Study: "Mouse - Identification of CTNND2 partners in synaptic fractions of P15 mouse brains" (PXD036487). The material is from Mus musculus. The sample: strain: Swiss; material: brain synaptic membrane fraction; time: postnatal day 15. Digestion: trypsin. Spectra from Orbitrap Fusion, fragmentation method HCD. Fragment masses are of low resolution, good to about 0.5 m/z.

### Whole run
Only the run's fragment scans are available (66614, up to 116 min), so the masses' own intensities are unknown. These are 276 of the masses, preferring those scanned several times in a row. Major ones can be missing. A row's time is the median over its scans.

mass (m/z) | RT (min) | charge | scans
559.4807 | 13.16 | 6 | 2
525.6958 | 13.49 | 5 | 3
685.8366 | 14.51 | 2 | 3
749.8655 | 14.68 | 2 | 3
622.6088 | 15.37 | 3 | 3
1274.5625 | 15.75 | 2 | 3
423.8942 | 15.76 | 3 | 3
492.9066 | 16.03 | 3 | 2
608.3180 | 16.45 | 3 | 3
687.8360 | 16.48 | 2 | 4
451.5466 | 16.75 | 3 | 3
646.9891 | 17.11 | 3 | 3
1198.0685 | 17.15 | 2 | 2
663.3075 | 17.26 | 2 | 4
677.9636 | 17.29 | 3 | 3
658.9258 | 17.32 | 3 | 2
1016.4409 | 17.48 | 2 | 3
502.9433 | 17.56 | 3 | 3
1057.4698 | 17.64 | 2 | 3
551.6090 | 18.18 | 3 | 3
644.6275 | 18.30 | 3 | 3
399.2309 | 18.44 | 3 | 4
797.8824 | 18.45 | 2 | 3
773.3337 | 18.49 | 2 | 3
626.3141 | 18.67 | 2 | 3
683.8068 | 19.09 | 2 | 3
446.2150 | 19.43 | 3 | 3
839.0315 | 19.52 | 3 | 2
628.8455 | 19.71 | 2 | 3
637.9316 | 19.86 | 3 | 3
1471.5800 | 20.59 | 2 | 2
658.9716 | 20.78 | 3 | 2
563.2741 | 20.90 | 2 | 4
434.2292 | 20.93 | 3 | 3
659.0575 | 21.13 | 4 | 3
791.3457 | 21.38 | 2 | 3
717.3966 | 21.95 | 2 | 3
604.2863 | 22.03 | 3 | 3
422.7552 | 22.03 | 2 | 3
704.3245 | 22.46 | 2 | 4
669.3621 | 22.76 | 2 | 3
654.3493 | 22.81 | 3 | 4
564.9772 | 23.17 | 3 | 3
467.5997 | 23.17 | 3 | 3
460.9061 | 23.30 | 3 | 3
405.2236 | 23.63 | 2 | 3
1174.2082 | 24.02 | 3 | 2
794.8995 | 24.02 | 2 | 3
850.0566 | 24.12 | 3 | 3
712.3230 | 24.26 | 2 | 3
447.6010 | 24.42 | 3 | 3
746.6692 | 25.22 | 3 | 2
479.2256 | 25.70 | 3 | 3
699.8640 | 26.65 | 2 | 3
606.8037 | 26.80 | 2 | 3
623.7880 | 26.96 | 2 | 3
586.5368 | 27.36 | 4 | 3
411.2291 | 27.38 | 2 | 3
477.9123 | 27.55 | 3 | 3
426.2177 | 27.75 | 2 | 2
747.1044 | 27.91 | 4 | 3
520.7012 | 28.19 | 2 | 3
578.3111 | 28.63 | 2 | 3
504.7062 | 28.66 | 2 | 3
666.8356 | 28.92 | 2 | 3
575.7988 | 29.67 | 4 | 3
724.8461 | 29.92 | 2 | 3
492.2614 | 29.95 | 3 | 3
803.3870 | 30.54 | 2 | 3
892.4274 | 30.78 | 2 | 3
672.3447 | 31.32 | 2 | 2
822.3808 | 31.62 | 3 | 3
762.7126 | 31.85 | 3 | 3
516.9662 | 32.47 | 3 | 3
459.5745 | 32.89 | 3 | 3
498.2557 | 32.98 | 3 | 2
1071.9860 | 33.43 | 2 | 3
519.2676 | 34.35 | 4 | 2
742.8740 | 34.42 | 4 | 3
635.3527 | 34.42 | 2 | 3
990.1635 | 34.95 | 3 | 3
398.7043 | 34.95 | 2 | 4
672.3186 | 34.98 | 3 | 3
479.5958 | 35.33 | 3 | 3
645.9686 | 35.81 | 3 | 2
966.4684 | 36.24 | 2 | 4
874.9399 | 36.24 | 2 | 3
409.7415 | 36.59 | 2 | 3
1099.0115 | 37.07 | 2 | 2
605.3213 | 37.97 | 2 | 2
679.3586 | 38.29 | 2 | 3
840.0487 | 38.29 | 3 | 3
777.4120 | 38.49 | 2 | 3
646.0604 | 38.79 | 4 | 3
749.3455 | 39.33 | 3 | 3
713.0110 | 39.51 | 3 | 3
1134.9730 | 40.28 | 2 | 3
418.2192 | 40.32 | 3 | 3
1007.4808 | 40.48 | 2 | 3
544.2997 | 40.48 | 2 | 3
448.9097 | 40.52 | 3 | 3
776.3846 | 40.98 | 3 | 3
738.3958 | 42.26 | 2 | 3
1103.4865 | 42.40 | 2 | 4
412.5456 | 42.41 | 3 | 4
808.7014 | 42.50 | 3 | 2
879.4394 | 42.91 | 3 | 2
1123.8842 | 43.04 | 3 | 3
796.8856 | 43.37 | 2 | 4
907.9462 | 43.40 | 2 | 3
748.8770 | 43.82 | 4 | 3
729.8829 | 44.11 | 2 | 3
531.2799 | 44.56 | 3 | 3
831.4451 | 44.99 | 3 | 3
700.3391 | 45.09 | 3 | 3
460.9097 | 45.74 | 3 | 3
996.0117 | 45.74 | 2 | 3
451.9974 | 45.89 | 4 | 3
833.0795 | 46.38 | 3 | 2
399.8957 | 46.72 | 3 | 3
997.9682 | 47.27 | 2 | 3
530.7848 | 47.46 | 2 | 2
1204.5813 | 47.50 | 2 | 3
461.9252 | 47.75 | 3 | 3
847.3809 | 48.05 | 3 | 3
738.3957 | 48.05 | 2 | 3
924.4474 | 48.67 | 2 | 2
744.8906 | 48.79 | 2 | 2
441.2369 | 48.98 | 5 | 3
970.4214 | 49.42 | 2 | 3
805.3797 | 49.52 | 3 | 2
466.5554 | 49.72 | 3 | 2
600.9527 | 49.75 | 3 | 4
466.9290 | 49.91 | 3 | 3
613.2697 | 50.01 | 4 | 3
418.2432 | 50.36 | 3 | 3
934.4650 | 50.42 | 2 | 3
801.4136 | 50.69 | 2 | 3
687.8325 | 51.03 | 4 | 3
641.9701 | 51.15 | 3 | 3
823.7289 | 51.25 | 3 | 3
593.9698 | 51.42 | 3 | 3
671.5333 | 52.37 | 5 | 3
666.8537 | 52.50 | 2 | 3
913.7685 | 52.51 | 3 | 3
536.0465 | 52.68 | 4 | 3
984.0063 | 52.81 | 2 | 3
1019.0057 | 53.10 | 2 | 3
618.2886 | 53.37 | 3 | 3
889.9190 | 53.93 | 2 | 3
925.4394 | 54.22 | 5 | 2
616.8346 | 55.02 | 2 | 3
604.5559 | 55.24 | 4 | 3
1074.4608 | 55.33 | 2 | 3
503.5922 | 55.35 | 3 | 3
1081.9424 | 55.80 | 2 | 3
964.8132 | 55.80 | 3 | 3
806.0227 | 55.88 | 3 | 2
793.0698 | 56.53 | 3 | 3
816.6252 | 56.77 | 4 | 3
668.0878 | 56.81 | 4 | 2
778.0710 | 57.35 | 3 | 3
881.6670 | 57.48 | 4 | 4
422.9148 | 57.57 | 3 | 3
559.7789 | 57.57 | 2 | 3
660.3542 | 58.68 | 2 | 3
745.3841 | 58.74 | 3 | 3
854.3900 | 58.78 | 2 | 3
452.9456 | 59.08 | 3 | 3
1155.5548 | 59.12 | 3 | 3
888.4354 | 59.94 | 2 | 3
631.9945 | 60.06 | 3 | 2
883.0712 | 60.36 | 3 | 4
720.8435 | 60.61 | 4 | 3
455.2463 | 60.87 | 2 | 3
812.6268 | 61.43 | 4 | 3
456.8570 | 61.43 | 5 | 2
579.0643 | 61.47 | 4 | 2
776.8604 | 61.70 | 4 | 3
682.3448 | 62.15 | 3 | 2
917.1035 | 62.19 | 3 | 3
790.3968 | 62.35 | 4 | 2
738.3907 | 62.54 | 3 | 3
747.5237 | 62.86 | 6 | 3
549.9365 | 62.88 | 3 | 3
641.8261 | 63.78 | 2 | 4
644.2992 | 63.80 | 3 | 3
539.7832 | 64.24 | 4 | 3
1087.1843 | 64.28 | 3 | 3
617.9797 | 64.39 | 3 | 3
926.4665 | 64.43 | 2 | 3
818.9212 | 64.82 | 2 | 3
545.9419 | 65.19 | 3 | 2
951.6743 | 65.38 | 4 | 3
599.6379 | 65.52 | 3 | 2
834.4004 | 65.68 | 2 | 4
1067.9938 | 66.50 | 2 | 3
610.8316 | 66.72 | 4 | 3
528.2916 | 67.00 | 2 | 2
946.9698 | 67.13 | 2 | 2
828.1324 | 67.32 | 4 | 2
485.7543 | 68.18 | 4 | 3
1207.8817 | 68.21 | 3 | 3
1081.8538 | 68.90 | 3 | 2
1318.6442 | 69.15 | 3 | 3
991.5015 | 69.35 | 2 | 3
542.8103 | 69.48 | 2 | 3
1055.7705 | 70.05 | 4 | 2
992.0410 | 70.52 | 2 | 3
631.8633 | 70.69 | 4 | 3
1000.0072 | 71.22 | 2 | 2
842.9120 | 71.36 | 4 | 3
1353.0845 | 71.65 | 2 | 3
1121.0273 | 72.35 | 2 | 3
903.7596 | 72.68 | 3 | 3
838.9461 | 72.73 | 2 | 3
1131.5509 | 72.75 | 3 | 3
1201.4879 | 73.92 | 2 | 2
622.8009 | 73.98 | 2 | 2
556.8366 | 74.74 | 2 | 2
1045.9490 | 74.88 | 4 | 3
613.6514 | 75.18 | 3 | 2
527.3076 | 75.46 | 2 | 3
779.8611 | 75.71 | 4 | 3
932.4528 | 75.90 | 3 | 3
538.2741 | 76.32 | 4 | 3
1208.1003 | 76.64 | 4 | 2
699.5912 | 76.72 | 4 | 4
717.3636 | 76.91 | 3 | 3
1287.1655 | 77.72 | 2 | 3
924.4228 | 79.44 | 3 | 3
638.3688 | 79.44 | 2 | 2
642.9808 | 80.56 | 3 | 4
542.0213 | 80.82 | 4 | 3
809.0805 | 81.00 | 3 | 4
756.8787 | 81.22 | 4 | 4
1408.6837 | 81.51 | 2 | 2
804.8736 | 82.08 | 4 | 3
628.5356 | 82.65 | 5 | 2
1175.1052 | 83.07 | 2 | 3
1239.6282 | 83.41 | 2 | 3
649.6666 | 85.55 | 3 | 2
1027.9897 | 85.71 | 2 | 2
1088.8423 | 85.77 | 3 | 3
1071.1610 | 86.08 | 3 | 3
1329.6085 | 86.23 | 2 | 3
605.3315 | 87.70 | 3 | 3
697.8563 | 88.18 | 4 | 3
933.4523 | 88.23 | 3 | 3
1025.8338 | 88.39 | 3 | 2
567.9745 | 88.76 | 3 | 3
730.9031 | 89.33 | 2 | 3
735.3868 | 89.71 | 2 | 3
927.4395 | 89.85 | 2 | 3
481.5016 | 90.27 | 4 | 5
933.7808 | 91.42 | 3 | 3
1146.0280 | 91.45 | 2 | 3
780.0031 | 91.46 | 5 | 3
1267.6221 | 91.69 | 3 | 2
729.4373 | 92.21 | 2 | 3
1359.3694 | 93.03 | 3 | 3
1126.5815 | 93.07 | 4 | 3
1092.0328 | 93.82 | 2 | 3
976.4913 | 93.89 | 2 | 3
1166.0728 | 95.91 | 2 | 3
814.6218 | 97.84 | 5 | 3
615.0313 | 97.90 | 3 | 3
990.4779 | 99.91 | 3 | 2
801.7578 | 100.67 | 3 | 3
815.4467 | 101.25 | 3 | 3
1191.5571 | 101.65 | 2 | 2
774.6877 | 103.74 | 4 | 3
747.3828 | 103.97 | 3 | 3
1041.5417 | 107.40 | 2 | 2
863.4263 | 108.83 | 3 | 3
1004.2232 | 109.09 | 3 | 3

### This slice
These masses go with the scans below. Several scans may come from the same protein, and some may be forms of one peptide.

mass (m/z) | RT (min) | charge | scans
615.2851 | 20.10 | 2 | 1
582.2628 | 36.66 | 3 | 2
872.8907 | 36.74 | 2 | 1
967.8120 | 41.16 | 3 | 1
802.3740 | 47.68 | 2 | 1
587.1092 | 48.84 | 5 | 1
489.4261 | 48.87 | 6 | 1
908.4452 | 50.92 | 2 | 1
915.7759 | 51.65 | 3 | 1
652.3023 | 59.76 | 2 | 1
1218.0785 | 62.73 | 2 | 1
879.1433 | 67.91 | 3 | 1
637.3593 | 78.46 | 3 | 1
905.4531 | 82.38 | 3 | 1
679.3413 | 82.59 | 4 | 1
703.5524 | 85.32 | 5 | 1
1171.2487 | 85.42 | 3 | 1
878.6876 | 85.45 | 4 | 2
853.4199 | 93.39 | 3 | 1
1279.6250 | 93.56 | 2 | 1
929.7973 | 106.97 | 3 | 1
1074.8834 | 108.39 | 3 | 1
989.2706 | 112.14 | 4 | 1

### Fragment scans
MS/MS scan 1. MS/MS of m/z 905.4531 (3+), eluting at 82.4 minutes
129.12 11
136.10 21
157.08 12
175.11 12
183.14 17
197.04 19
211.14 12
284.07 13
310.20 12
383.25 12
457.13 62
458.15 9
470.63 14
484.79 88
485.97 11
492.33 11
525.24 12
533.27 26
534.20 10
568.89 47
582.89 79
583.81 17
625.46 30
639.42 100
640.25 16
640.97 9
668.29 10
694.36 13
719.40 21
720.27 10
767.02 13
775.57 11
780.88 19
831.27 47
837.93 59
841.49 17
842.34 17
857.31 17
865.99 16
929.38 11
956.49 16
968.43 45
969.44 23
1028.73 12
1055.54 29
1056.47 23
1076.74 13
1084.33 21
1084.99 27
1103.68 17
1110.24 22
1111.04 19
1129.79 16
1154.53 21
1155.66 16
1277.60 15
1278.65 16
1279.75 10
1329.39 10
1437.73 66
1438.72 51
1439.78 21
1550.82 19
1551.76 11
Annotation:
ion	m/z
b11²⁺	639.42
b8²⁺	484.79
b10²⁺	582.89
y12	1437.73
b4	457.13
y12 isotope	1438.72
b7	831.27
b8	968.43
b16³⁺	625.46
y9	1055.54
b9²⁺	533.27
b8 isotope	969.44
y9 isotope	1056.47
y10	1154.53
y12²⁺	719.40
Y immonium	136.10
b13²⁺	780.88
y13	1550.82
y7	841.49
y10 isotope	1155.66
y8	956.49
y19²⁺	1129.79
b11	1277.60
y6	694.36
y13-H2O²⁺	767.02
y1	175.11
y1-H2O	157.08
a1	129.12
y4	492.33
y13 isotope	1551.76
b6	668.29
b4 isotope	458.15
Candidates, best first:
1) RQGDPNYHPVLPWVVDFTTPYGR - 99%
Protein: WD repeat-containing protein 81 (Wdr81, Q5ND34)

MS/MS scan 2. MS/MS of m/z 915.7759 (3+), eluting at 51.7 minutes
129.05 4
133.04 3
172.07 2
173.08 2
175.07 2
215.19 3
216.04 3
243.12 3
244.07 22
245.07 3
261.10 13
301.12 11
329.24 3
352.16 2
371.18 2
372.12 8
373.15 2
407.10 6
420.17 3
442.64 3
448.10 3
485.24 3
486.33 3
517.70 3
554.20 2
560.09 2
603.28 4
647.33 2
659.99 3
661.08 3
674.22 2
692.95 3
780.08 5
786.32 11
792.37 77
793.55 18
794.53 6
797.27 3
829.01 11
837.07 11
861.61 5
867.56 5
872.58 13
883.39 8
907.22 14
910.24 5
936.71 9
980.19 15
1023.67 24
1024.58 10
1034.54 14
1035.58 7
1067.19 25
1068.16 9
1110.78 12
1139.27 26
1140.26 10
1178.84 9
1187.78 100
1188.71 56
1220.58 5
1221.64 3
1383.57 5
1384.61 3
Annotation:
ion	m/z
y25²⁺	1187.78
y25³⁺	792.37
y24²⁺	1139.27
y22²⁺	1067.19
y21²⁺	1023.67
b3	244.07
y20²⁺	980.19
y18²⁺	872.58
y23²⁺	1110.78
y17²⁺	837.07
y25-H2O³⁺	786.32
y25-H2O²⁺	1178.84
y19²⁺	936.71
b4	372.12
y12²⁺	603.28
b2	129.05
y13²⁺	659.99
y3	329.24
y4²⁺	243.12
a3	216.04
y4	485.24
y2-NH3	215.19
b4 isotope	373.15
y1	175.07
Candidates, best first:
1) AGDQPGSSSSQASPGLLSFSAPSGSRPGR - 99%
Protein: WD repeat-containing protein 81 (Wdr81, Q5ND34)

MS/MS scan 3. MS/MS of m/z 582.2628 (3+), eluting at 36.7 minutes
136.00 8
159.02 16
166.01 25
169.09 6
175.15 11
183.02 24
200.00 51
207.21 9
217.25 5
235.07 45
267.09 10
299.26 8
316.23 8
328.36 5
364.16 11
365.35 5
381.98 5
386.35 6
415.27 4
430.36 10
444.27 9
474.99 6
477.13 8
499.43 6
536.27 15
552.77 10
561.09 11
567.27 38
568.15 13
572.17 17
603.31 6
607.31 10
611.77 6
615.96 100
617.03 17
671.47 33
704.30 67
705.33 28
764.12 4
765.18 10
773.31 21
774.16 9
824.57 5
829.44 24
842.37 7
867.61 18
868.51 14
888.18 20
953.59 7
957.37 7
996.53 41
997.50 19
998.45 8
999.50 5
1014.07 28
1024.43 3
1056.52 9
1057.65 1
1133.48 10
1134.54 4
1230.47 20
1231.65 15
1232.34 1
Annotation:
ion	m/z
y10²⁺	615.96
y6	704.30
b2	200.00
y8	996.53
y9²⁺	567.27
y11-H2O²⁺	671.47
y6 isotope	705.33
b2-NH3	183.02
y12²⁺	773.31
y10	1230.47
y8 isotope	997.50
y7	867.61
W immonium	159.02
y10 isotope	1231.65
y4	536.27
y1	175.15
y5	607.31
y9	1133.48
Y immonium	136.00
b3	386.35
y9 isotope	1134.54
b8-NH3	1024.43
Candidates, best first:
1) AQWEPHEYPATMER - 99%
Protein: WD repeat-containing protein 81 (Wdr81, Q5ND34)

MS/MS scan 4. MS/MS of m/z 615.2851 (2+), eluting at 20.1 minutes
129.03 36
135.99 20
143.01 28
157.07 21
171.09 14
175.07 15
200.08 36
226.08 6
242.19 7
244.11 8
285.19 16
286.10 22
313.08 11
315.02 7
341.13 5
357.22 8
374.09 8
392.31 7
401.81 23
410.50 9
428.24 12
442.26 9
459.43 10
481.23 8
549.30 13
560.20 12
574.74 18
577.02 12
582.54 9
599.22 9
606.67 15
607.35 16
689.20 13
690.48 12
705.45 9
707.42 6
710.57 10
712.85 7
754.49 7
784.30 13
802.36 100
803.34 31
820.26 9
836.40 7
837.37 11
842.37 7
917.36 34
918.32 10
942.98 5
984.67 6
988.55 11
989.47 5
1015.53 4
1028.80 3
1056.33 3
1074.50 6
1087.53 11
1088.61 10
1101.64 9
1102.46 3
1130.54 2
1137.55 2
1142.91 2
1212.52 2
Annotation:
ion	m/z
y8	802.36
b3	200.08
y1-H2O	129.03
y9	917.36
y8 isotope	803.34
b2	143.01
y8²⁺	401.81
a4	285.19
y8-H2O	784.30
b5	428.24
y11	1087.53
b4	313.08
y9 isotope	918.32
y9²⁺	459.43
y11 isotope	1088.61
Candidates, best first:
1) AAGLDPGEGEEGK - 99%
Protein: WD repeat-containing protein 81 (Wdr81, Q5ND34)

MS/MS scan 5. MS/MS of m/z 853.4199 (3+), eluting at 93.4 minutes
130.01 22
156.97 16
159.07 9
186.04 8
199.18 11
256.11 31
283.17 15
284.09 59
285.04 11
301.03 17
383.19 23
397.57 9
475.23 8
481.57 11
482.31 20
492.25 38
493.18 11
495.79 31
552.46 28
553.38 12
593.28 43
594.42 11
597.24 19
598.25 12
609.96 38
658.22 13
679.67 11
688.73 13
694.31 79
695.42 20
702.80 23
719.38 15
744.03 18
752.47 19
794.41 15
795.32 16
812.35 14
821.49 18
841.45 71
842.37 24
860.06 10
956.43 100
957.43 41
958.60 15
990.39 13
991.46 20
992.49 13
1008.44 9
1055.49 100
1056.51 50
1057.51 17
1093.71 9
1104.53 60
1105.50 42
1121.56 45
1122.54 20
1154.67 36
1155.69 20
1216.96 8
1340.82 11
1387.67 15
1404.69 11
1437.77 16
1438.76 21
Against scan 1, this peptide measures about 156.10 Da lighter. Recurring here: that scan's y4, y6, y7, y8, y9, y10, y12 and y12²⁺. Moved by the same mass, divided by the ion's charge: that scan's b4 to 301.03 (b3 here), b8 to 812.35 (b7 here), b11 to 1121.56 (b10 here), b13²⁺ to 702.80 (b12²⁺ here).
Annotation:
ion	m/z
y8	956.43
y9	1055.49
y6	694.31
y7	841.45
b10-NH3	1104.53
b3-NH3	284.09
y9 isotope	1056.51
b10	1121.56
y5	593.28
b10-NH3 isotope	1105.50
y8 isotope	957.43
y4	492.25
b11²⁺	609.96
y10	1154.67
y7 isotope	842.37
b12²⁺	702.80
b10 isotope	1122.54
y10 isotope	1155.69
b9-NH3	991.46
y6 isotope	695.42
b13²⁺	752.47
b3	301.03
y12	1437.77
b7-NH3	795.32
b12-NH3	1387.67
b3-H2O	283.17
b7-H2O	794.41
y12²⁺	719.38
b7	812.35
b9-H2O	990.39
b9-NH3 isotope	992.49
b6-NH3	658.22
y5 isotope	594.42
y4 isotope	493.18
b12	1404.69
b9	1008.44
W immonium	159.07
y4-NH3	475.23
b2	186.04
Candidates, best first:
1) QGDPNYHPVLPWVVDFTTPYGR - 99%
Protein: WD repeat-containing protein 81 (Wdr81, Q5ND34)

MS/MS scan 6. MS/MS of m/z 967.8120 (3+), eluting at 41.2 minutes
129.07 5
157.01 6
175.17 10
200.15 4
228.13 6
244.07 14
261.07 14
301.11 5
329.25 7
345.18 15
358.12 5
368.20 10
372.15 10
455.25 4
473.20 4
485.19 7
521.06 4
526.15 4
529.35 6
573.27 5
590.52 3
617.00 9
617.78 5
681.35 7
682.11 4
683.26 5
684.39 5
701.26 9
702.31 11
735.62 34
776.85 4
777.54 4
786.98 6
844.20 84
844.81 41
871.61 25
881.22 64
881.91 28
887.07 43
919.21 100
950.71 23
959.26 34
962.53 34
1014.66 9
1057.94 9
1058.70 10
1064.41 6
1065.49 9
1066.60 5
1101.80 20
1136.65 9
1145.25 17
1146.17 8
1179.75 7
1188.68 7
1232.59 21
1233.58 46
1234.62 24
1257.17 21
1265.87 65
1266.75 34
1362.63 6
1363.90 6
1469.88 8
Against scan 2, the neutral mass is about 156.11 Da heavier. Shared peaks include that scan's b2, b3, b4 and y1. Shifted by that mass, divided by the ion's charge: scan 2's y12²⁺ to 681.35 (y13²⁺ here), y18²⁺ to 950.71 (y19²⁺ here), y19²⁺ to 1014.66 (y20²⁺ here), y20²⁺ to 1057.94 (y21²⁺ here), y21²⁺ to 1101.80 (y22²⁺ here).
Annotation:
ion	m/z
y26³⁺	844.20
y26²⁺	1265.87
y27³⁺	887.07
y17²⁺	871.61
y19²⁺	950.71
y22²⁺	1101.80
y23²⁺	1145.25
b3	244.07
b4	372.15
y1	175.17
y20²⁺	1014.66
y21²⁺	1057.94
y24²⁺	1188.68
y24-H2O²⁺	1179.75
y13²⁺	681.35
b2	129.07
b8-NH3	683.26
b6	526.15
y10²⁺	521.06
Candidates, best first:
1) AGDQPGSSSSQASPGLLSFSAPSGSRPGRR - 99%
Protein: WD repeat-containing protein 81 (Wdr81, Q5ND34)

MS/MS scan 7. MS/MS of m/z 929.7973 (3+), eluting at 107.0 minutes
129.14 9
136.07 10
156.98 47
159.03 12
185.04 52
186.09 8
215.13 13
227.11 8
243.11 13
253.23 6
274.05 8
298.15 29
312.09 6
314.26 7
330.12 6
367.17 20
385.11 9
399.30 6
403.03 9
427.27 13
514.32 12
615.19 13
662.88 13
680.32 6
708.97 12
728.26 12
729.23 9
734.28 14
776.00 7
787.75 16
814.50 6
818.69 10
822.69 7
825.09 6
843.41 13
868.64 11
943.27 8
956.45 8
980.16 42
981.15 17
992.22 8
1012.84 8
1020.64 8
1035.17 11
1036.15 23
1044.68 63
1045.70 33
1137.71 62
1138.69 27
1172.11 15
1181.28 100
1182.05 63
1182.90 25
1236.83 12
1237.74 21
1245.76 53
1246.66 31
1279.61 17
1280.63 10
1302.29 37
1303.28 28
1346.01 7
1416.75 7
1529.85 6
Annotation:
ion	m/z
y19²⁺	1181.28
y17²⁺	1044.68
y18²⁺ or b19²⁺	1137.71
y20²⁺	1245.76
b2	185.04
a2	156.98
y16²⁺	980.16
y21²⁺	1302.29
b3	298.15
y3	367.17
y10	1279.61
y19³⁺	787.75
y19-H2O²⁺	1172.11
y7	843.41
b4	427.27
y5	615.19
y6	728.26
y4 or b5	514.32
W immonium	159.03
y11²⁺	708.97
y21³⁺	868.64
Y immonium	136.07
y10 isotope	1280.63
y1-H2O	129.14
y8	956.45
y13²⁺	822.69
y11	1416.75
y12	1529.85
a4	399.30
Candidates, best first:
1) ALLESWEVSQDLHHWIDLTFGYK - 99%
Protein: WD repeat-containing protein 81 (Wdr81, Q5ND34)

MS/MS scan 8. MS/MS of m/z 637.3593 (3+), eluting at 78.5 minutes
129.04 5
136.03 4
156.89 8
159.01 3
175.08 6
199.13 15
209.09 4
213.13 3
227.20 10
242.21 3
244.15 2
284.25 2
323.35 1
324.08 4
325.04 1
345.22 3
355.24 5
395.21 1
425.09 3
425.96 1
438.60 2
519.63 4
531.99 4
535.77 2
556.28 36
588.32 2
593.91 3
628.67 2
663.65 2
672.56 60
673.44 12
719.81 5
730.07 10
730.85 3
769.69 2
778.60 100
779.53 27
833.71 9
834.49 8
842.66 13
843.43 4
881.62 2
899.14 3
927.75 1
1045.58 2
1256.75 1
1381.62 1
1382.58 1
Annotation:
ion	m/z
y13²⁺	778.60
y11²⁺	672.56
y14-H2O³⁺	556.28
a2	199.13
y14²⁺	842.66
y12²⁺	730.07
b2	227.20
y14-H2O²⁺	833.71
y1	175.08
b3	355.24
y8²⁺	531.99
y13³⁺	519.63
b2-H2O	209.09
y15²⁺	899.14
W immonium	159.01
y3	345.22
y8-NH3	1045.58
y9²⁺	588.32
Candidates, best first:
1) ILQPDAPLWVRFEAVR - 99%
Protein: WD repeat-containing protein 81 (Wdr81, Q5ND34)

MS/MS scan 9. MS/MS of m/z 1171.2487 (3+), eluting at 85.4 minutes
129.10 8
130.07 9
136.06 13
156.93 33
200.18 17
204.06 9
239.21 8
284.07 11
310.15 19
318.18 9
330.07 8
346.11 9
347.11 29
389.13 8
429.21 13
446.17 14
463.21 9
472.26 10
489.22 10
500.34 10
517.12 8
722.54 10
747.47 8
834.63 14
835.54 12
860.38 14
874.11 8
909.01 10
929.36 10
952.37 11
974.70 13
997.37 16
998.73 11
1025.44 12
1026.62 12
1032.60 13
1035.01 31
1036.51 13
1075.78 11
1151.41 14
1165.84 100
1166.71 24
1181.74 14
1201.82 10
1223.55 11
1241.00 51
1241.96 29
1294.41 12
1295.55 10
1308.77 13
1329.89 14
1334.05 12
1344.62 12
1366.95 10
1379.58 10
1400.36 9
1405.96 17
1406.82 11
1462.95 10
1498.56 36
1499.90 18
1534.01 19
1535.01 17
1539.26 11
Annotation:
ion	m/z
y21²⁺	1241.00
y28²⁺	1498.56
b30³⁺	1035.01
b3	347.11
y2	310.15
y29²⁺	1534.01
b2	200.18
y25²⁺	1405.96
y9	1151.41
b4	446.17
Y immonium	136.06
b4-NH3	429.21
b12	1032.60
y23²⁺	1334.05
y17²⁺	1025.44
a5	489.22
y1-NH3	130.07
y1-H2O	129.10
b3-NH3	330.07
b5	517.12
Candidates, best first:
1) QAFVAGGAGSGEPPHVPHHISDVLSDITYYVYK - 90%
Protein: WD repeat-containing protein 81 (Wdr81, Q5ND34)

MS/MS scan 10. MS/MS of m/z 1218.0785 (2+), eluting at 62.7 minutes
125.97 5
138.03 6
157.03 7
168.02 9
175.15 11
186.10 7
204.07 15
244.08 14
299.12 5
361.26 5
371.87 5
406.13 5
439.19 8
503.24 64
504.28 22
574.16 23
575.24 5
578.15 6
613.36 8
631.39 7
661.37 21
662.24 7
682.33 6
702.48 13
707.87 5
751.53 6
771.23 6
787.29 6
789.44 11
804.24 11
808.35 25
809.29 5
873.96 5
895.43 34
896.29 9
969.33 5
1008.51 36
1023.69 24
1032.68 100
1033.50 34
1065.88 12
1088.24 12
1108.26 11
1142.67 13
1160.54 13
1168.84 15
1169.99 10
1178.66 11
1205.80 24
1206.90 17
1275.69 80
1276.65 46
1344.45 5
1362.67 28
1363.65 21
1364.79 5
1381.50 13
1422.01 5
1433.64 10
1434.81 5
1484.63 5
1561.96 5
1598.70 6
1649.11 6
Relative to scan 2, this peptide measures about 310.16 Da lighter. Recurring here: scan 2's b3 and y1. Moved by the same mass, divided by the ion's charge: that scan's y25²⁺ to 1032.68 (y22²⁺ here).
Annotation:
ion	m/z
y22²⁺	1032.68
y13	1275.69
y5	503.24
y13 isotope	1276.65
y10	1008.51
y9	895.43
y14	1362.67
y8	808.35
y22-H2O²⁺	1023.69
y6	574.16
y5 isotope	504.28
y7	661.37
y14 isotope	1363.65
b3	244.08
b13	1160.54
y1	175.15
y12	1178.66
y15	1433.64
y9 isotope	896.29
b7	613.36
y7 isotope	662.24
y1-H2O	157.03
b8-H2O	682.33
b9	787.29
y6 isotope	575.24
y8 isotope	809.29
y4	406.13
y15 isotope	1434.81
Candidates, best first:
1) AGDQPGSSSSQASPGLLSFSAPSGSR - 99%
Protein: WD repeat-containing protein 81 (Wdr81, Q5ND34)

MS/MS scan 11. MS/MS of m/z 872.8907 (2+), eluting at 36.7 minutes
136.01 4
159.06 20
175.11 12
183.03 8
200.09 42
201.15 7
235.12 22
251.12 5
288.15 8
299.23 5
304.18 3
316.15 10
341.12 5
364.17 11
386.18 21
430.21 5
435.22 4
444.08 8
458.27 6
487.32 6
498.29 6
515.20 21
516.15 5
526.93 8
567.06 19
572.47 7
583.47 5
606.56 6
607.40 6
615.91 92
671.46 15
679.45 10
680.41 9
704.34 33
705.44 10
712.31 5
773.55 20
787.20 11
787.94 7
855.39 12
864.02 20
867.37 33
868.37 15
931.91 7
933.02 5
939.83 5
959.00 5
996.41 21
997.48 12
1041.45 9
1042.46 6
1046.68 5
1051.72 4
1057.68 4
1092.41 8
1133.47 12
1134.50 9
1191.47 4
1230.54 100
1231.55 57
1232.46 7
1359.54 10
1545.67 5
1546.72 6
The same neutral mass as scan 3, in a different charge state and at about the same time. Shared peaks include scan 3's y1, y6, y7, y8, y9, y10, y10²⁺ and y12²⁺.
Annotation:
ion	m/z
y10	1230.54
y10²⁺	615.91
y10 isotope	1231.55
b2	200.09
y6	704.34
y7	867.37
y8	996.41
b3	386.18
b4	515.20
y12²⁺	773.55
W immonium	159.06
parent-H2O²⁺	864.02
y11-H2O²⁺	671.46
y7 isotope	868.37
y1	175.11
y8 isotope	997.48
y9	1133.47
y11	1359.54
y6 isotope	705.44
b8	1041.45
y9 isotope	1134.50
b2-NH3	183.03
a4	487.32
b4-NH3	498.29
b8 isotope	1042.46
b4 isotope	516.15
y12	1545.67
Y immonium	136.01
y3	435.22
b10-H2O	1191.47
y2	304.18
Candidates, best first:
1) AQWEPHEYPATMER - 99%
Protein: WD repeat-containing protein 81 (Wdr81, Q5ND34)

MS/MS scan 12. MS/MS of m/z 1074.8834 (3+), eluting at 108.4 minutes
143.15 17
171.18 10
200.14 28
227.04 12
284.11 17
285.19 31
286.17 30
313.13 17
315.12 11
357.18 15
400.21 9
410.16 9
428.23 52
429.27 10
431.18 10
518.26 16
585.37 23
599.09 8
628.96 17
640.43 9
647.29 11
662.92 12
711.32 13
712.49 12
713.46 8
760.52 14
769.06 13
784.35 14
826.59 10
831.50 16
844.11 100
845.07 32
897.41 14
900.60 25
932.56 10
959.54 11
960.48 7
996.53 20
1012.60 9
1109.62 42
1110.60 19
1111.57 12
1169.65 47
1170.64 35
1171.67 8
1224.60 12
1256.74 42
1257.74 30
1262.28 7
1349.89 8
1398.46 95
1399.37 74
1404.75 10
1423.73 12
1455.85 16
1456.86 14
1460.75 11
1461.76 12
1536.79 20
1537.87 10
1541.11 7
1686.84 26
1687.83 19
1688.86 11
Relative to scan 4, this peptide measures about 1993.07 Da heavier. Shared peaks include scan 4's b2, b3, b4 and b5. Shifted by that mass, divided by the ion's charge: that scan's y8²⁺ to 1398.46 (y26²⁺ here), y9²⁺ to 1455.85 (y27²⁺ here).
Annotation:
ion	m/z
y15²⁺	844.11
y26²⁺	1398.46
b5	428.23
y10	1169.65
y11 or y23²⁺	1256.74
y10 isotope	1170.64
a4	285.19
b3	200.14
y15	1686.84
y16²⁺	900.60
y10²⁺	585.37
b16	1536.79
y15 isotope	1687.83
y11²⁺	628.96
b2	143.15
b4	313.13
y27²⁺	1455.85
y4	518.26
y7	831.50
b10	897.41
y6	760.52
b8	711.32
b16²⁺	769.06
b14²⁺	662.92
y13 isotope	1461.76
b15	1423.73
y13	1460.75
y5	647.29
y8	959.54
y26³⁺	932.56
b16 isotope	1537.87
b5 isotope	429.27
b5-H2O	410.16
a5	400.21
y25²⁺	1349.89
y29²⁺	1541.11
y8 isotope	960.48
Candidates, best first:
1) AAGLDPGEGEEGKIVLPEGFSPIQALEELEK - 99%
Protein: WD repeat-containing protein 81 (Wdr81, Q5ND34)

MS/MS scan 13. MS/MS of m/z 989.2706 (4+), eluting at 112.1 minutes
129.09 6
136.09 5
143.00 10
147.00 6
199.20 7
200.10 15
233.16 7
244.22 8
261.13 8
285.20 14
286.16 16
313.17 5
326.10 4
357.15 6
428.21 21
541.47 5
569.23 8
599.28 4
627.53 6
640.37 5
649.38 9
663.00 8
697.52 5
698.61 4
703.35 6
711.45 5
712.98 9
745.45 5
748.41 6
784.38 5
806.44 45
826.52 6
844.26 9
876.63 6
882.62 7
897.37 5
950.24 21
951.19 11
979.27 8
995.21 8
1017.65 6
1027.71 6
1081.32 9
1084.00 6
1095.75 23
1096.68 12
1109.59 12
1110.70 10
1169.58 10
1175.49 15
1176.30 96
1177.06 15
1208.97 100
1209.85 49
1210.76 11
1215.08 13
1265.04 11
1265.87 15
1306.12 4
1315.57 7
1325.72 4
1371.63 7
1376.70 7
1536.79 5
Annotation:
ion	m/z
y22²⁺	1208.97
y22³⁺	806.44
y20²⁺	1095.75
y17²⁺	950.24
b5	428.21
b3	200.10
a4	285.20
y23²⁺ or y36-H2O³⁺	1265.04
b2	143.00
y30³⁺	1081.32
y6	649.38
b14²⁺	663.00
y25²⁺	1371.63
y12	1376.70
y7	748.41
y1-H2O	129.09
y8	876.63
y1	147.00
b21²⁺	1027.71
b10	897.37
b16	1536.79
b8	711.45
y13²⁺	745.45
Candidates, best first:
1) AAGLDPGEGEEGKIVLPEGFSPIQALEELEKVGNFLAK as its M+2 isotope - 90%
Protein: WD repeat-containing protein 81 (Wdr81, Q5ND34)

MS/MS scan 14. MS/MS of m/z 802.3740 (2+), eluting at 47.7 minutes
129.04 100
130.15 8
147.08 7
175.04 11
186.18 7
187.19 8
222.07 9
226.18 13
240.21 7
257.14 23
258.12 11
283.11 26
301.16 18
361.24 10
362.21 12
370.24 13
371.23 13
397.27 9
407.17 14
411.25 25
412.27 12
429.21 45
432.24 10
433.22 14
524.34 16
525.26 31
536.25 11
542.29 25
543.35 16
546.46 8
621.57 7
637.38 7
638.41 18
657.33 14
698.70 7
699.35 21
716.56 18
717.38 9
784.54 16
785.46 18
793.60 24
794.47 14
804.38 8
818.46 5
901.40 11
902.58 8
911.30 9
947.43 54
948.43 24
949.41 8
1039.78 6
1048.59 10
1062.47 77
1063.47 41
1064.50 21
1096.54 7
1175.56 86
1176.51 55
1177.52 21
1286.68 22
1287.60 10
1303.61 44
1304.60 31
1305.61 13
Annotation:
ion	m/z
y9	1175.56
y8	1062.47
y9 isotope	1176.51
y7	947.43
b4	429.21
y10	1303.61
y8 isotope	1063.47
y10 isotope	1304.60
b5-NH3	525.26
b3-H2O	283.11
b4-H2O	411.25
b5	542.29
y7 isotope	948.43
parent-H2O²⁺	793.60
y5	699.35
y11²⁺	716.56
b3	301.16
b5-H2O	524.34
y3	407.17
b6	657.33
y1	175.04
y4	536.25
b7	804.38
Candidates, best first:
1) GDKQLDFTYEMTR - 99%
Protein: WD repeat-containing protein 81 (Wdr81, Q5ND34)

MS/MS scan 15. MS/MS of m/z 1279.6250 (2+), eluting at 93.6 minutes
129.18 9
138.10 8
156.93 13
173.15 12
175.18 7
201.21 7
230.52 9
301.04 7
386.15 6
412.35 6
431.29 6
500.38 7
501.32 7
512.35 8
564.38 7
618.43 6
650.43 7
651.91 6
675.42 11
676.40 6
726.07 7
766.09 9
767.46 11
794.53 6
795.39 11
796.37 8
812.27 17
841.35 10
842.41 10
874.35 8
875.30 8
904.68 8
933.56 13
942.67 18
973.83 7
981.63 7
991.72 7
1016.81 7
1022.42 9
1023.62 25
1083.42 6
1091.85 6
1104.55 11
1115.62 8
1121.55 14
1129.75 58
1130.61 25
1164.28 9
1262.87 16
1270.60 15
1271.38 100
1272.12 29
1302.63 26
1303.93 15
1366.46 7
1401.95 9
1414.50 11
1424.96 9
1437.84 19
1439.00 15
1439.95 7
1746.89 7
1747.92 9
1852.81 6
Same neutral mass as scan 5, at another charge and at about the same time. Recurring here: that scan's b3, b7, b10, y7 and y12.
Annotation:
ion	m/z
y19²⁺	1129.75
y12	1437.84
y16²⁺	942.67
b7	812.27
y12 isotope	1439.00
parent-H2O²⁺	1270.60
b10	1121.55
b7-NH3	795.39
b10-NH3	1104.55
b6	675.42
y7	841.35
b20²⁺	1164.28
b5	512.35
y15²⁺	874.35
y1	175.18
y15	1746.89
b3	301.04
b7-H2O	794.53
Candidates, best first:
1) QGDPNYHPVLPWVVDFTTPYGR - 90%
Protein: WD repeat-containing protein 81 (Wdr81, Q5ND34)

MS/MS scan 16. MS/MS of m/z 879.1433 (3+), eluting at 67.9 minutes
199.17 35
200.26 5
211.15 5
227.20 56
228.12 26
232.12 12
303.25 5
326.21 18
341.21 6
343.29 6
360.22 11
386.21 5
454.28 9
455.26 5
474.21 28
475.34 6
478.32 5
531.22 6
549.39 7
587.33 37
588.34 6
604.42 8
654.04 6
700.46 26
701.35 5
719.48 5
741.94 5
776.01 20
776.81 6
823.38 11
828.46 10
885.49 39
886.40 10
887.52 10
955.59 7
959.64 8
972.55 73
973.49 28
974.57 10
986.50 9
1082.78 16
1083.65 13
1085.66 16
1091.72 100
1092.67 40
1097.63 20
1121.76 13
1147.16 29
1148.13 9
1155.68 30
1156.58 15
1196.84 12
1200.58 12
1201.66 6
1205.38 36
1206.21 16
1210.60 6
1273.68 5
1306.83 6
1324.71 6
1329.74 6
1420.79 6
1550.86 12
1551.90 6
Annotation:
ion	m/z
y21²⁺	1091.72
y10	972.55
b2	227.20
y9	885.49
y6	587.33
y23²⁺	1205.38
a2	199.17
y22²⁺	1155.68
y10 isotope	973.49
y5	474.21
y7	700.46
b14²⁺	776.01
b3	326.21
y11	1085.66
y21-H2O²⁺	1082.78
b10	1121.76
y2	232.12
b14	1550.86
y12	1200.58
y4	360.22
b15-H2O²⁺	823.38
y9 isotope	886.40
y8	828.46
b4	454.28
y19²⁺	986.50
b18-H2O²⁺	959.64
y10-NH3	955.59
y13	1329.74
y6 isotope	588.34
b12	1306.83
y12 isotope	1201.66
b14 isotope	1551.90
b12²⁺	654.04
y3	303.25
y7 isotope	701.35
Candidates, best first:
1) LLVQPIREATGQEDISGQLINGAGR - 99%
Protein: WD repeat-containing protein 81 (Wdr81, Q5ND34)

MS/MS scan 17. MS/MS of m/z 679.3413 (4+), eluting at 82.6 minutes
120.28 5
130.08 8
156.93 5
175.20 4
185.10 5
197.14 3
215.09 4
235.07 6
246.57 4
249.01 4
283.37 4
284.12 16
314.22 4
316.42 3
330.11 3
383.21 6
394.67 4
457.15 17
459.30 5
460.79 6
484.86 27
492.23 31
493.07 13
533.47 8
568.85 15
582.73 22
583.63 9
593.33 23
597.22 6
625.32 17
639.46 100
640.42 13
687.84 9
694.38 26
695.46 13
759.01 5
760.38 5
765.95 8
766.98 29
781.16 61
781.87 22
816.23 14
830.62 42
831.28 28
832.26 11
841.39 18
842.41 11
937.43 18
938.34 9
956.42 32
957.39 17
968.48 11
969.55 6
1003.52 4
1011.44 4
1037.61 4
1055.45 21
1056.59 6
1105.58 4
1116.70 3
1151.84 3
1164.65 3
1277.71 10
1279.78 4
Same neutral mass as scan 1, at another charge and at about the same time. Shared peaks include that scan's b13²⁺, b16³⁺, y1, y4, y6, y7, y8 and y9.
Annotation:
ion	m/z
b11²⁺	639.46
b13²⁺	781.16
b14²⁺	830.62
y8	956.42
y4	492.23
y13-H2O²⁺	766.98
b7	831.28
b8²⁺	484.86
y6	694.38
y5	593.33
b10²⁺	582.73
y9	1055.45
b16²⁺	937.43
y7	841.39
b4	457.15
y8 isotope	957.39
b16³⁺	625.32
y6 isotope	695.46
y4 isotope	493.07
y7 isotope	842.41
b7 isotope	832.26
b8	968.48
b11	1277.71
b12²⁺	687.84
b9²⁺	533.47
b8 isotope	969.55
y9 isotope	1056.59
b17²⁺	1011.44
y1	175.20
a3	314.22
y22²⁺	1279.78
y2-NH3	215.09
y4²⁺	246.57
b10	1164.65
Candidates, best first:
1) RQGDPNYHPVLPWVVDFTTPYGR - 99%
Protein: WD repeat-containing protein 81 (Wdr81, Q5ND34)

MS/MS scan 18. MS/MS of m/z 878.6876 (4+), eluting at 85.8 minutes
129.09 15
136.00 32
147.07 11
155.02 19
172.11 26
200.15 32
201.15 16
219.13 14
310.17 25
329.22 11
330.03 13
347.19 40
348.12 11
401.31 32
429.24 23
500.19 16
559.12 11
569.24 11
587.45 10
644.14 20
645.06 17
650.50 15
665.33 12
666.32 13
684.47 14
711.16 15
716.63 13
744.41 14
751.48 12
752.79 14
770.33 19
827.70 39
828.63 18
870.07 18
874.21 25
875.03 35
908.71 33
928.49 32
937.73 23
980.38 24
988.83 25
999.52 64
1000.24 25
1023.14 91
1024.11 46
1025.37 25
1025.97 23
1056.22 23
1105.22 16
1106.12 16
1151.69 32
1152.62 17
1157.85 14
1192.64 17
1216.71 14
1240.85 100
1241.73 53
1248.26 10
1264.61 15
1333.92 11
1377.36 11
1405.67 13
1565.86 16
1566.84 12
Same neutral mass as scan 9, at another charge and at about the same time. Recurring here: that scan's b2, b3, y2, y9, y17²⁺, y21²⁺, y23²⁺ and y25²⁺.
Annotation:
ion	m/z
y21²⁺	1240.85
y29³⁺	1023.14
y28³⁺	999.52
b3	347.19
y21³⁺	827.70
y15²⁺ or b19-H2O²⁺	908.71
y9	1151.69
b2	200.15
Y immonium	136.00
a2	172.11
parent-H2O⁴⁺	874.21
y2	310.17
y17²⁺	1025.37
y27³⁺	980.38
y25³⁺	937.73
b4-NH3	429.24
y30³⁺	1056.22
y9 isotope	1152.62
b5-NH3	500.19
y31³⁺	1105.22
y13	1565.86
y10	1264.61
y1-H2O	129.09
b8-H2O or y17³⁺	684.47
y25²⁺	1405.67
y13 isotope	1566.84
y23²⁺	1333.92
y1	147.07
b3-H2O	329.22
y24²⁺	1377.36
Candidates, best first:
1) QAFVAGGAGSGEPPHVPHHISDVLSDITYYVYK - 99%
Protein: WD repeat-containing protein 81 (Wdr81, Q5ND34)

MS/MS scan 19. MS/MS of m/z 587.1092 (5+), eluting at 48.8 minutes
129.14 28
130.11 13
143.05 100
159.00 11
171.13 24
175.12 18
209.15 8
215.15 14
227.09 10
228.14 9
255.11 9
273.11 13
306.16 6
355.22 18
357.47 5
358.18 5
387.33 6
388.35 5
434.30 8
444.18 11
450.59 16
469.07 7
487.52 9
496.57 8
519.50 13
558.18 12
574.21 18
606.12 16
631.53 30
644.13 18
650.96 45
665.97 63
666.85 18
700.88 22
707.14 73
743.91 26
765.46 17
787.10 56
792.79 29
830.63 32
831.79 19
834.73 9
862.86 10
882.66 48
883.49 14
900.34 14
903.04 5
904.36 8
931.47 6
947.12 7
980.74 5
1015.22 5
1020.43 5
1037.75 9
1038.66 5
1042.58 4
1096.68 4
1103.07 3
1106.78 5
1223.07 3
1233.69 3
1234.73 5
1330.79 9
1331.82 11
Annotation:
ion	m/z
a2	143.05
y18³⁺	707.14
y11²⁺	665.97
y15²⁺	882.66
y21³⁺	830.63
y16³⁺	631.53
b2	171.13
y1	175.12
y13²⁺	765.46
y7	900.34
y8²⁺	519.50
y11	1330.79
y8-NH3	1020.43
y10	1233.69
Candidates, best first:
1) GLGSQLEEPEKPHAQPPVHLQSLFHR - 99%
Protein: WD repeat-containing protein 81 (Wdr81, Q5ND34)

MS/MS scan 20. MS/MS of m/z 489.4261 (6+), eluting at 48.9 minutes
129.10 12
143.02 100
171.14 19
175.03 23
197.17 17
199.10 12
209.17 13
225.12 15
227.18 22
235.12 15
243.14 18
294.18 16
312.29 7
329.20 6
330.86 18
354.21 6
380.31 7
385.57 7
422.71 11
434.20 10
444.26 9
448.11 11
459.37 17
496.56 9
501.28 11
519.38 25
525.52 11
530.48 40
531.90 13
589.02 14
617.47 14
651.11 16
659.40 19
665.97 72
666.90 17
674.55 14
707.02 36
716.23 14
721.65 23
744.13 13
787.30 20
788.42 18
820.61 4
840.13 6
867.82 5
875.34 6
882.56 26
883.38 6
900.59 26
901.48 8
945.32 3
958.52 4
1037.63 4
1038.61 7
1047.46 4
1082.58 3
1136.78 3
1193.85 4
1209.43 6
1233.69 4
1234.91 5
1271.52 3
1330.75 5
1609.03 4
Same neutral mass as scan 19, at another charge and at about the same time. The peaks in common include scan 19's b2, y1, y7, y8²⁺, y10, y11, y11²⁺ and y18³⁺.
Annotation:
ion	m/z
a2	143.02
y11²⁺	665.97
y18³⁺	707.02
y15²⁺ or y7-H2O	882.56
y7	900.59
y8²⁺	519.38
y1	175.03
y6	787.30
y5	659.40
b2	171.14
y3	459.37
y2-H2O	294.18
y17³⁺	674.55
y10²⁺	617.47
y15³⁺	589.02
y7 isotope	901.48
y2	312.29
y11	1330.75
y10	1233.69
y8	1037.63
y9	1136.78
Candidates, best first:
1) GLGSQLEEPEKPHAQPPVHLQSLFHR - 99%
Protein: WD repeat-containing protein 81 (Wdr81, Q5ND34)

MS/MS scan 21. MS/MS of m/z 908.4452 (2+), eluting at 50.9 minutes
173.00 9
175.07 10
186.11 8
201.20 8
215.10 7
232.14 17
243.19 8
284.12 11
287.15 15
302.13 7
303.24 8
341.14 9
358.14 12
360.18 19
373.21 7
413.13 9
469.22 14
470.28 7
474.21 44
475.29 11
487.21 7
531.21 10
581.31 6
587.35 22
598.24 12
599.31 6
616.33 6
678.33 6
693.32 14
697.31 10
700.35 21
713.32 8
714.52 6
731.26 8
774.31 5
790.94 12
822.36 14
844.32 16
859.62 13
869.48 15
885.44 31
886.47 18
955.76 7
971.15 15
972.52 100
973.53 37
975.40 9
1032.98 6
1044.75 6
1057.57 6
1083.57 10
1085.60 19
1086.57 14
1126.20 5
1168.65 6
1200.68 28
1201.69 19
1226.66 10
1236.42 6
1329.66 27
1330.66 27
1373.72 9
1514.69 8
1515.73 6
Relative to scan 16, the neutral mass is about 819.53 Da lighter. Shared peaks include scan 16's y5, y6, y7, y9, y10, y11, y12 and y13. Moved by the same mass: scan 16's b10 to 302.13 (b3 here), b12 to 487.21 (b5 here), b14 to 731.26 (b7 here).
Annotation:
ion	m/z
y10	972.52
y5	474.21
y10 isotope	973.53
y9	885.44
y12	1200.68
y13 isotope	1330.66
y13	1329.66
y6	587.35
y7	700.35
y11	1085.60
y12 isotope	1201.69
y4	360.18
y9 isotope	886.47
y2	232.14
b8	844.32
b5-H2O	469.22
y11 isotope	1086.57
b6-H2O	598.24
b3-H2O	284.12
y5 isotope	475.29
y1	175.07
a2	173.00
b4-H2O	341.14
y3	303.24
b2	201.20
b7	731.26
b7-H2O	713.32
y15	1514.69
b3	302.13
b5	487.21
y2-NH3	215.10
b6	616.33
y15 isotope	1515.73
Candidates, best first:
1) EATGQEDISGQLINGAGR - 99%
Protein: WD repeat-containing protein 81 (Wdr81, Q5ND34)

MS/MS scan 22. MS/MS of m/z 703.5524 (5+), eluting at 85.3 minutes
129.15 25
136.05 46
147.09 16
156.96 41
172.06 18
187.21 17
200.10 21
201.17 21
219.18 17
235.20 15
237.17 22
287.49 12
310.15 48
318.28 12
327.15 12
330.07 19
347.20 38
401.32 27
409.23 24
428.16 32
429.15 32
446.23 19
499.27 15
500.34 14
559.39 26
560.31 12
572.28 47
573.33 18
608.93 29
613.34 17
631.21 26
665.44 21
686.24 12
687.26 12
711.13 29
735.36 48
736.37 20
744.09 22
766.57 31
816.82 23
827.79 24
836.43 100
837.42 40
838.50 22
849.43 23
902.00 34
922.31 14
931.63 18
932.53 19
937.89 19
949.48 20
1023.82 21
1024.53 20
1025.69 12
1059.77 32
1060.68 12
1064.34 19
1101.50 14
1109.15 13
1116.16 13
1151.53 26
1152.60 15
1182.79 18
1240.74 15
Annotation:
ion	m/z
y6	836.43
y5	735.36
y2	310.15
y4	572.28
Y immonium	136.05
y6 isotope	837.42
b3	347.20
b4-H2O	428.16
b7	631.21
y9	1151.53
y3	409.23
b2	200.10
y7	949.48
y5 isotope	736.37
b4	446.23
y4 isotope	573.33
a2	172.06
b7-H2O	613.34
y1	147.09
y9 isotope	1152.60
b5-H2O	499.27
y21²⁺	1240.74
a13	1101.50
Candidates, best first:
1) QAFVAGGAGSGEPPHVPHHISDVLSDITYYVYK as its M+2 isotope - 99%
Protein: WD repeat-containing protein 81 (Wdr81, Q5ND34)

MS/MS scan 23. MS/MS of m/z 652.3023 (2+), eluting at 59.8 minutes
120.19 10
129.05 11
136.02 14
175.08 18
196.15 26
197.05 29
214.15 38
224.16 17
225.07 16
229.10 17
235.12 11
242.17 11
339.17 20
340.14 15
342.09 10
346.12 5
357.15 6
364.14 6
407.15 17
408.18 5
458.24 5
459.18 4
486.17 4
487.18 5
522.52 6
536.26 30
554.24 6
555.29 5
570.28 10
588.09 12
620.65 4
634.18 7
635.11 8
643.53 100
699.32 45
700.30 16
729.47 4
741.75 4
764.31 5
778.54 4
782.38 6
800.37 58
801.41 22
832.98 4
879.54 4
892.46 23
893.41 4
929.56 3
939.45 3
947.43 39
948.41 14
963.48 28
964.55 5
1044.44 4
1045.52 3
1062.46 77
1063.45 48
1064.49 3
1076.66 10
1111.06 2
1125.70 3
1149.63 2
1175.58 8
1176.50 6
Relative to scan 14, the neutral mass is about 300.14 Da lighter. The peaks in common include that scan's y1, y3, y4, y5, y7, y8 and y9. Shifted by that mass: that scan's b5 to 242.17 (b2 here), b6 to 357.15 (b3 here).
Annotation:
ion	m/z
parent-H2O²⁺	643.53
y8	1062.46
y6	800.37
y8 isotope	1063.45
y5	699.32
y7	947.43
a2	214.15
y4	536.26
y6 isotope	801.41
b3-H2O	339.17
y1	175.08
y3	407.15
b2-H2O	224.16
y5 isotope	700.30
y7 isotope	948.41
Y immonium	136.02
b2	242.17
F immonium	120.19
y9	1175.58
y6-H2O	782.38
b3	357.15
y9 isotope	1176.50
b4-NH3	487.18
y3 isotope	408.18
b4-H2O	486.17
b7-H2O	879.54
y8-H2O	1044.44
y7-H2O	929.56
Candidates, best first:
1) QLDFTYEMTR - 99%
Protein: WD repeat-containing protein 81 (Wdr81, Q5ND34)

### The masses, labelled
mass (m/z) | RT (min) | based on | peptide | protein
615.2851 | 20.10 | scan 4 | AAGLDPGEGEEGK | Wdr81
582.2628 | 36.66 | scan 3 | AQWEPHEYPATMER | Wdr81
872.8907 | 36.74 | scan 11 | AQWEPHEYPATMER | Wdr81
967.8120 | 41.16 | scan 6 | AGDQPGSSSSQASPGLLSFSAPSGSRPGRR | Wdr81
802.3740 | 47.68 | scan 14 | GDKQLDFTYEMTR | Wdr81
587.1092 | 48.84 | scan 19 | GLGSQLEEPEKPHAQPPVHLQSLFHR | Wdr81
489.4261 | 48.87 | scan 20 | GLGSQLEEPEKPHAQPPVHLQSLFHR | Wdr81
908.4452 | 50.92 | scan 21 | EATGQEDISGQLINGAGR | Wdr81
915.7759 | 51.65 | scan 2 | AGDQPGSSSSQASPGLLSFSAPSGSRPGR | Wdr81
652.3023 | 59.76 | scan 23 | QLDFTYEMTR | Wdr81
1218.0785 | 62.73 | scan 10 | AGDQPGSSSSQASPGLLSFSAPSGSR | Wdr81
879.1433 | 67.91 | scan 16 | LLVQPIREATGQEDISGQLINGAGR | Wdr81
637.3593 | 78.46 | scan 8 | ILQPDAPLWVRFEAVR | Wdr81
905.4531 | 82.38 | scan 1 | RQGDPNYHPVLPWVVDFTTPYGR | Wdr81
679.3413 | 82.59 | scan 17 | RQGDPNYHPVLPWVVDFTTPYGR | Wdr81
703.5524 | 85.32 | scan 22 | QAFVAGGAGSGEPPHVPHHISDVLSDITYYVYK as its M+2 isotope | Wdr81
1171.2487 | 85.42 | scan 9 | QAFVAGGAGSGEPPHVPHHISDVLSDITYYVYK | Wdr81
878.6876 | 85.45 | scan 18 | QAFVAGGAGSGEPPHVPHHISDVLSDITYYVYK | Wdr81
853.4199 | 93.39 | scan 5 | QGDPNYHPVLPWVVDFTTPYGR | Wdr81
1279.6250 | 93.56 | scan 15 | QGDPNYHPVLPWVVDFTTPYGR | Wdr81
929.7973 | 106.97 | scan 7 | ALLESWEVSQDLHHWIDLTFGYK | Wdr81
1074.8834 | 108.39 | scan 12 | AAGLDPGEGEEGKIVLPEGFSPIQALEELEK | Wdr81
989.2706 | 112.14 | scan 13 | AAGLDPGEGEEGKIVLPEGFSPIQALEELEKVGNFLAK as its M+2 isotope | Wdr81

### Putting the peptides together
- Scans 1, 2, 3, 4, 5, 6, 7, 8, 9, 10, 11, 12, 13, 14, 15, 16, 17, 18, 19, 20, 21, 22 and 23: 17 peptides of WD repeat-containing protein 81 (Wdr81, Q5ND34). These scans cover residues 371-393, 407-452, 467-480, 528-550, 606-630, 670-699, 702-765 and 785-800 of its 1934 residues.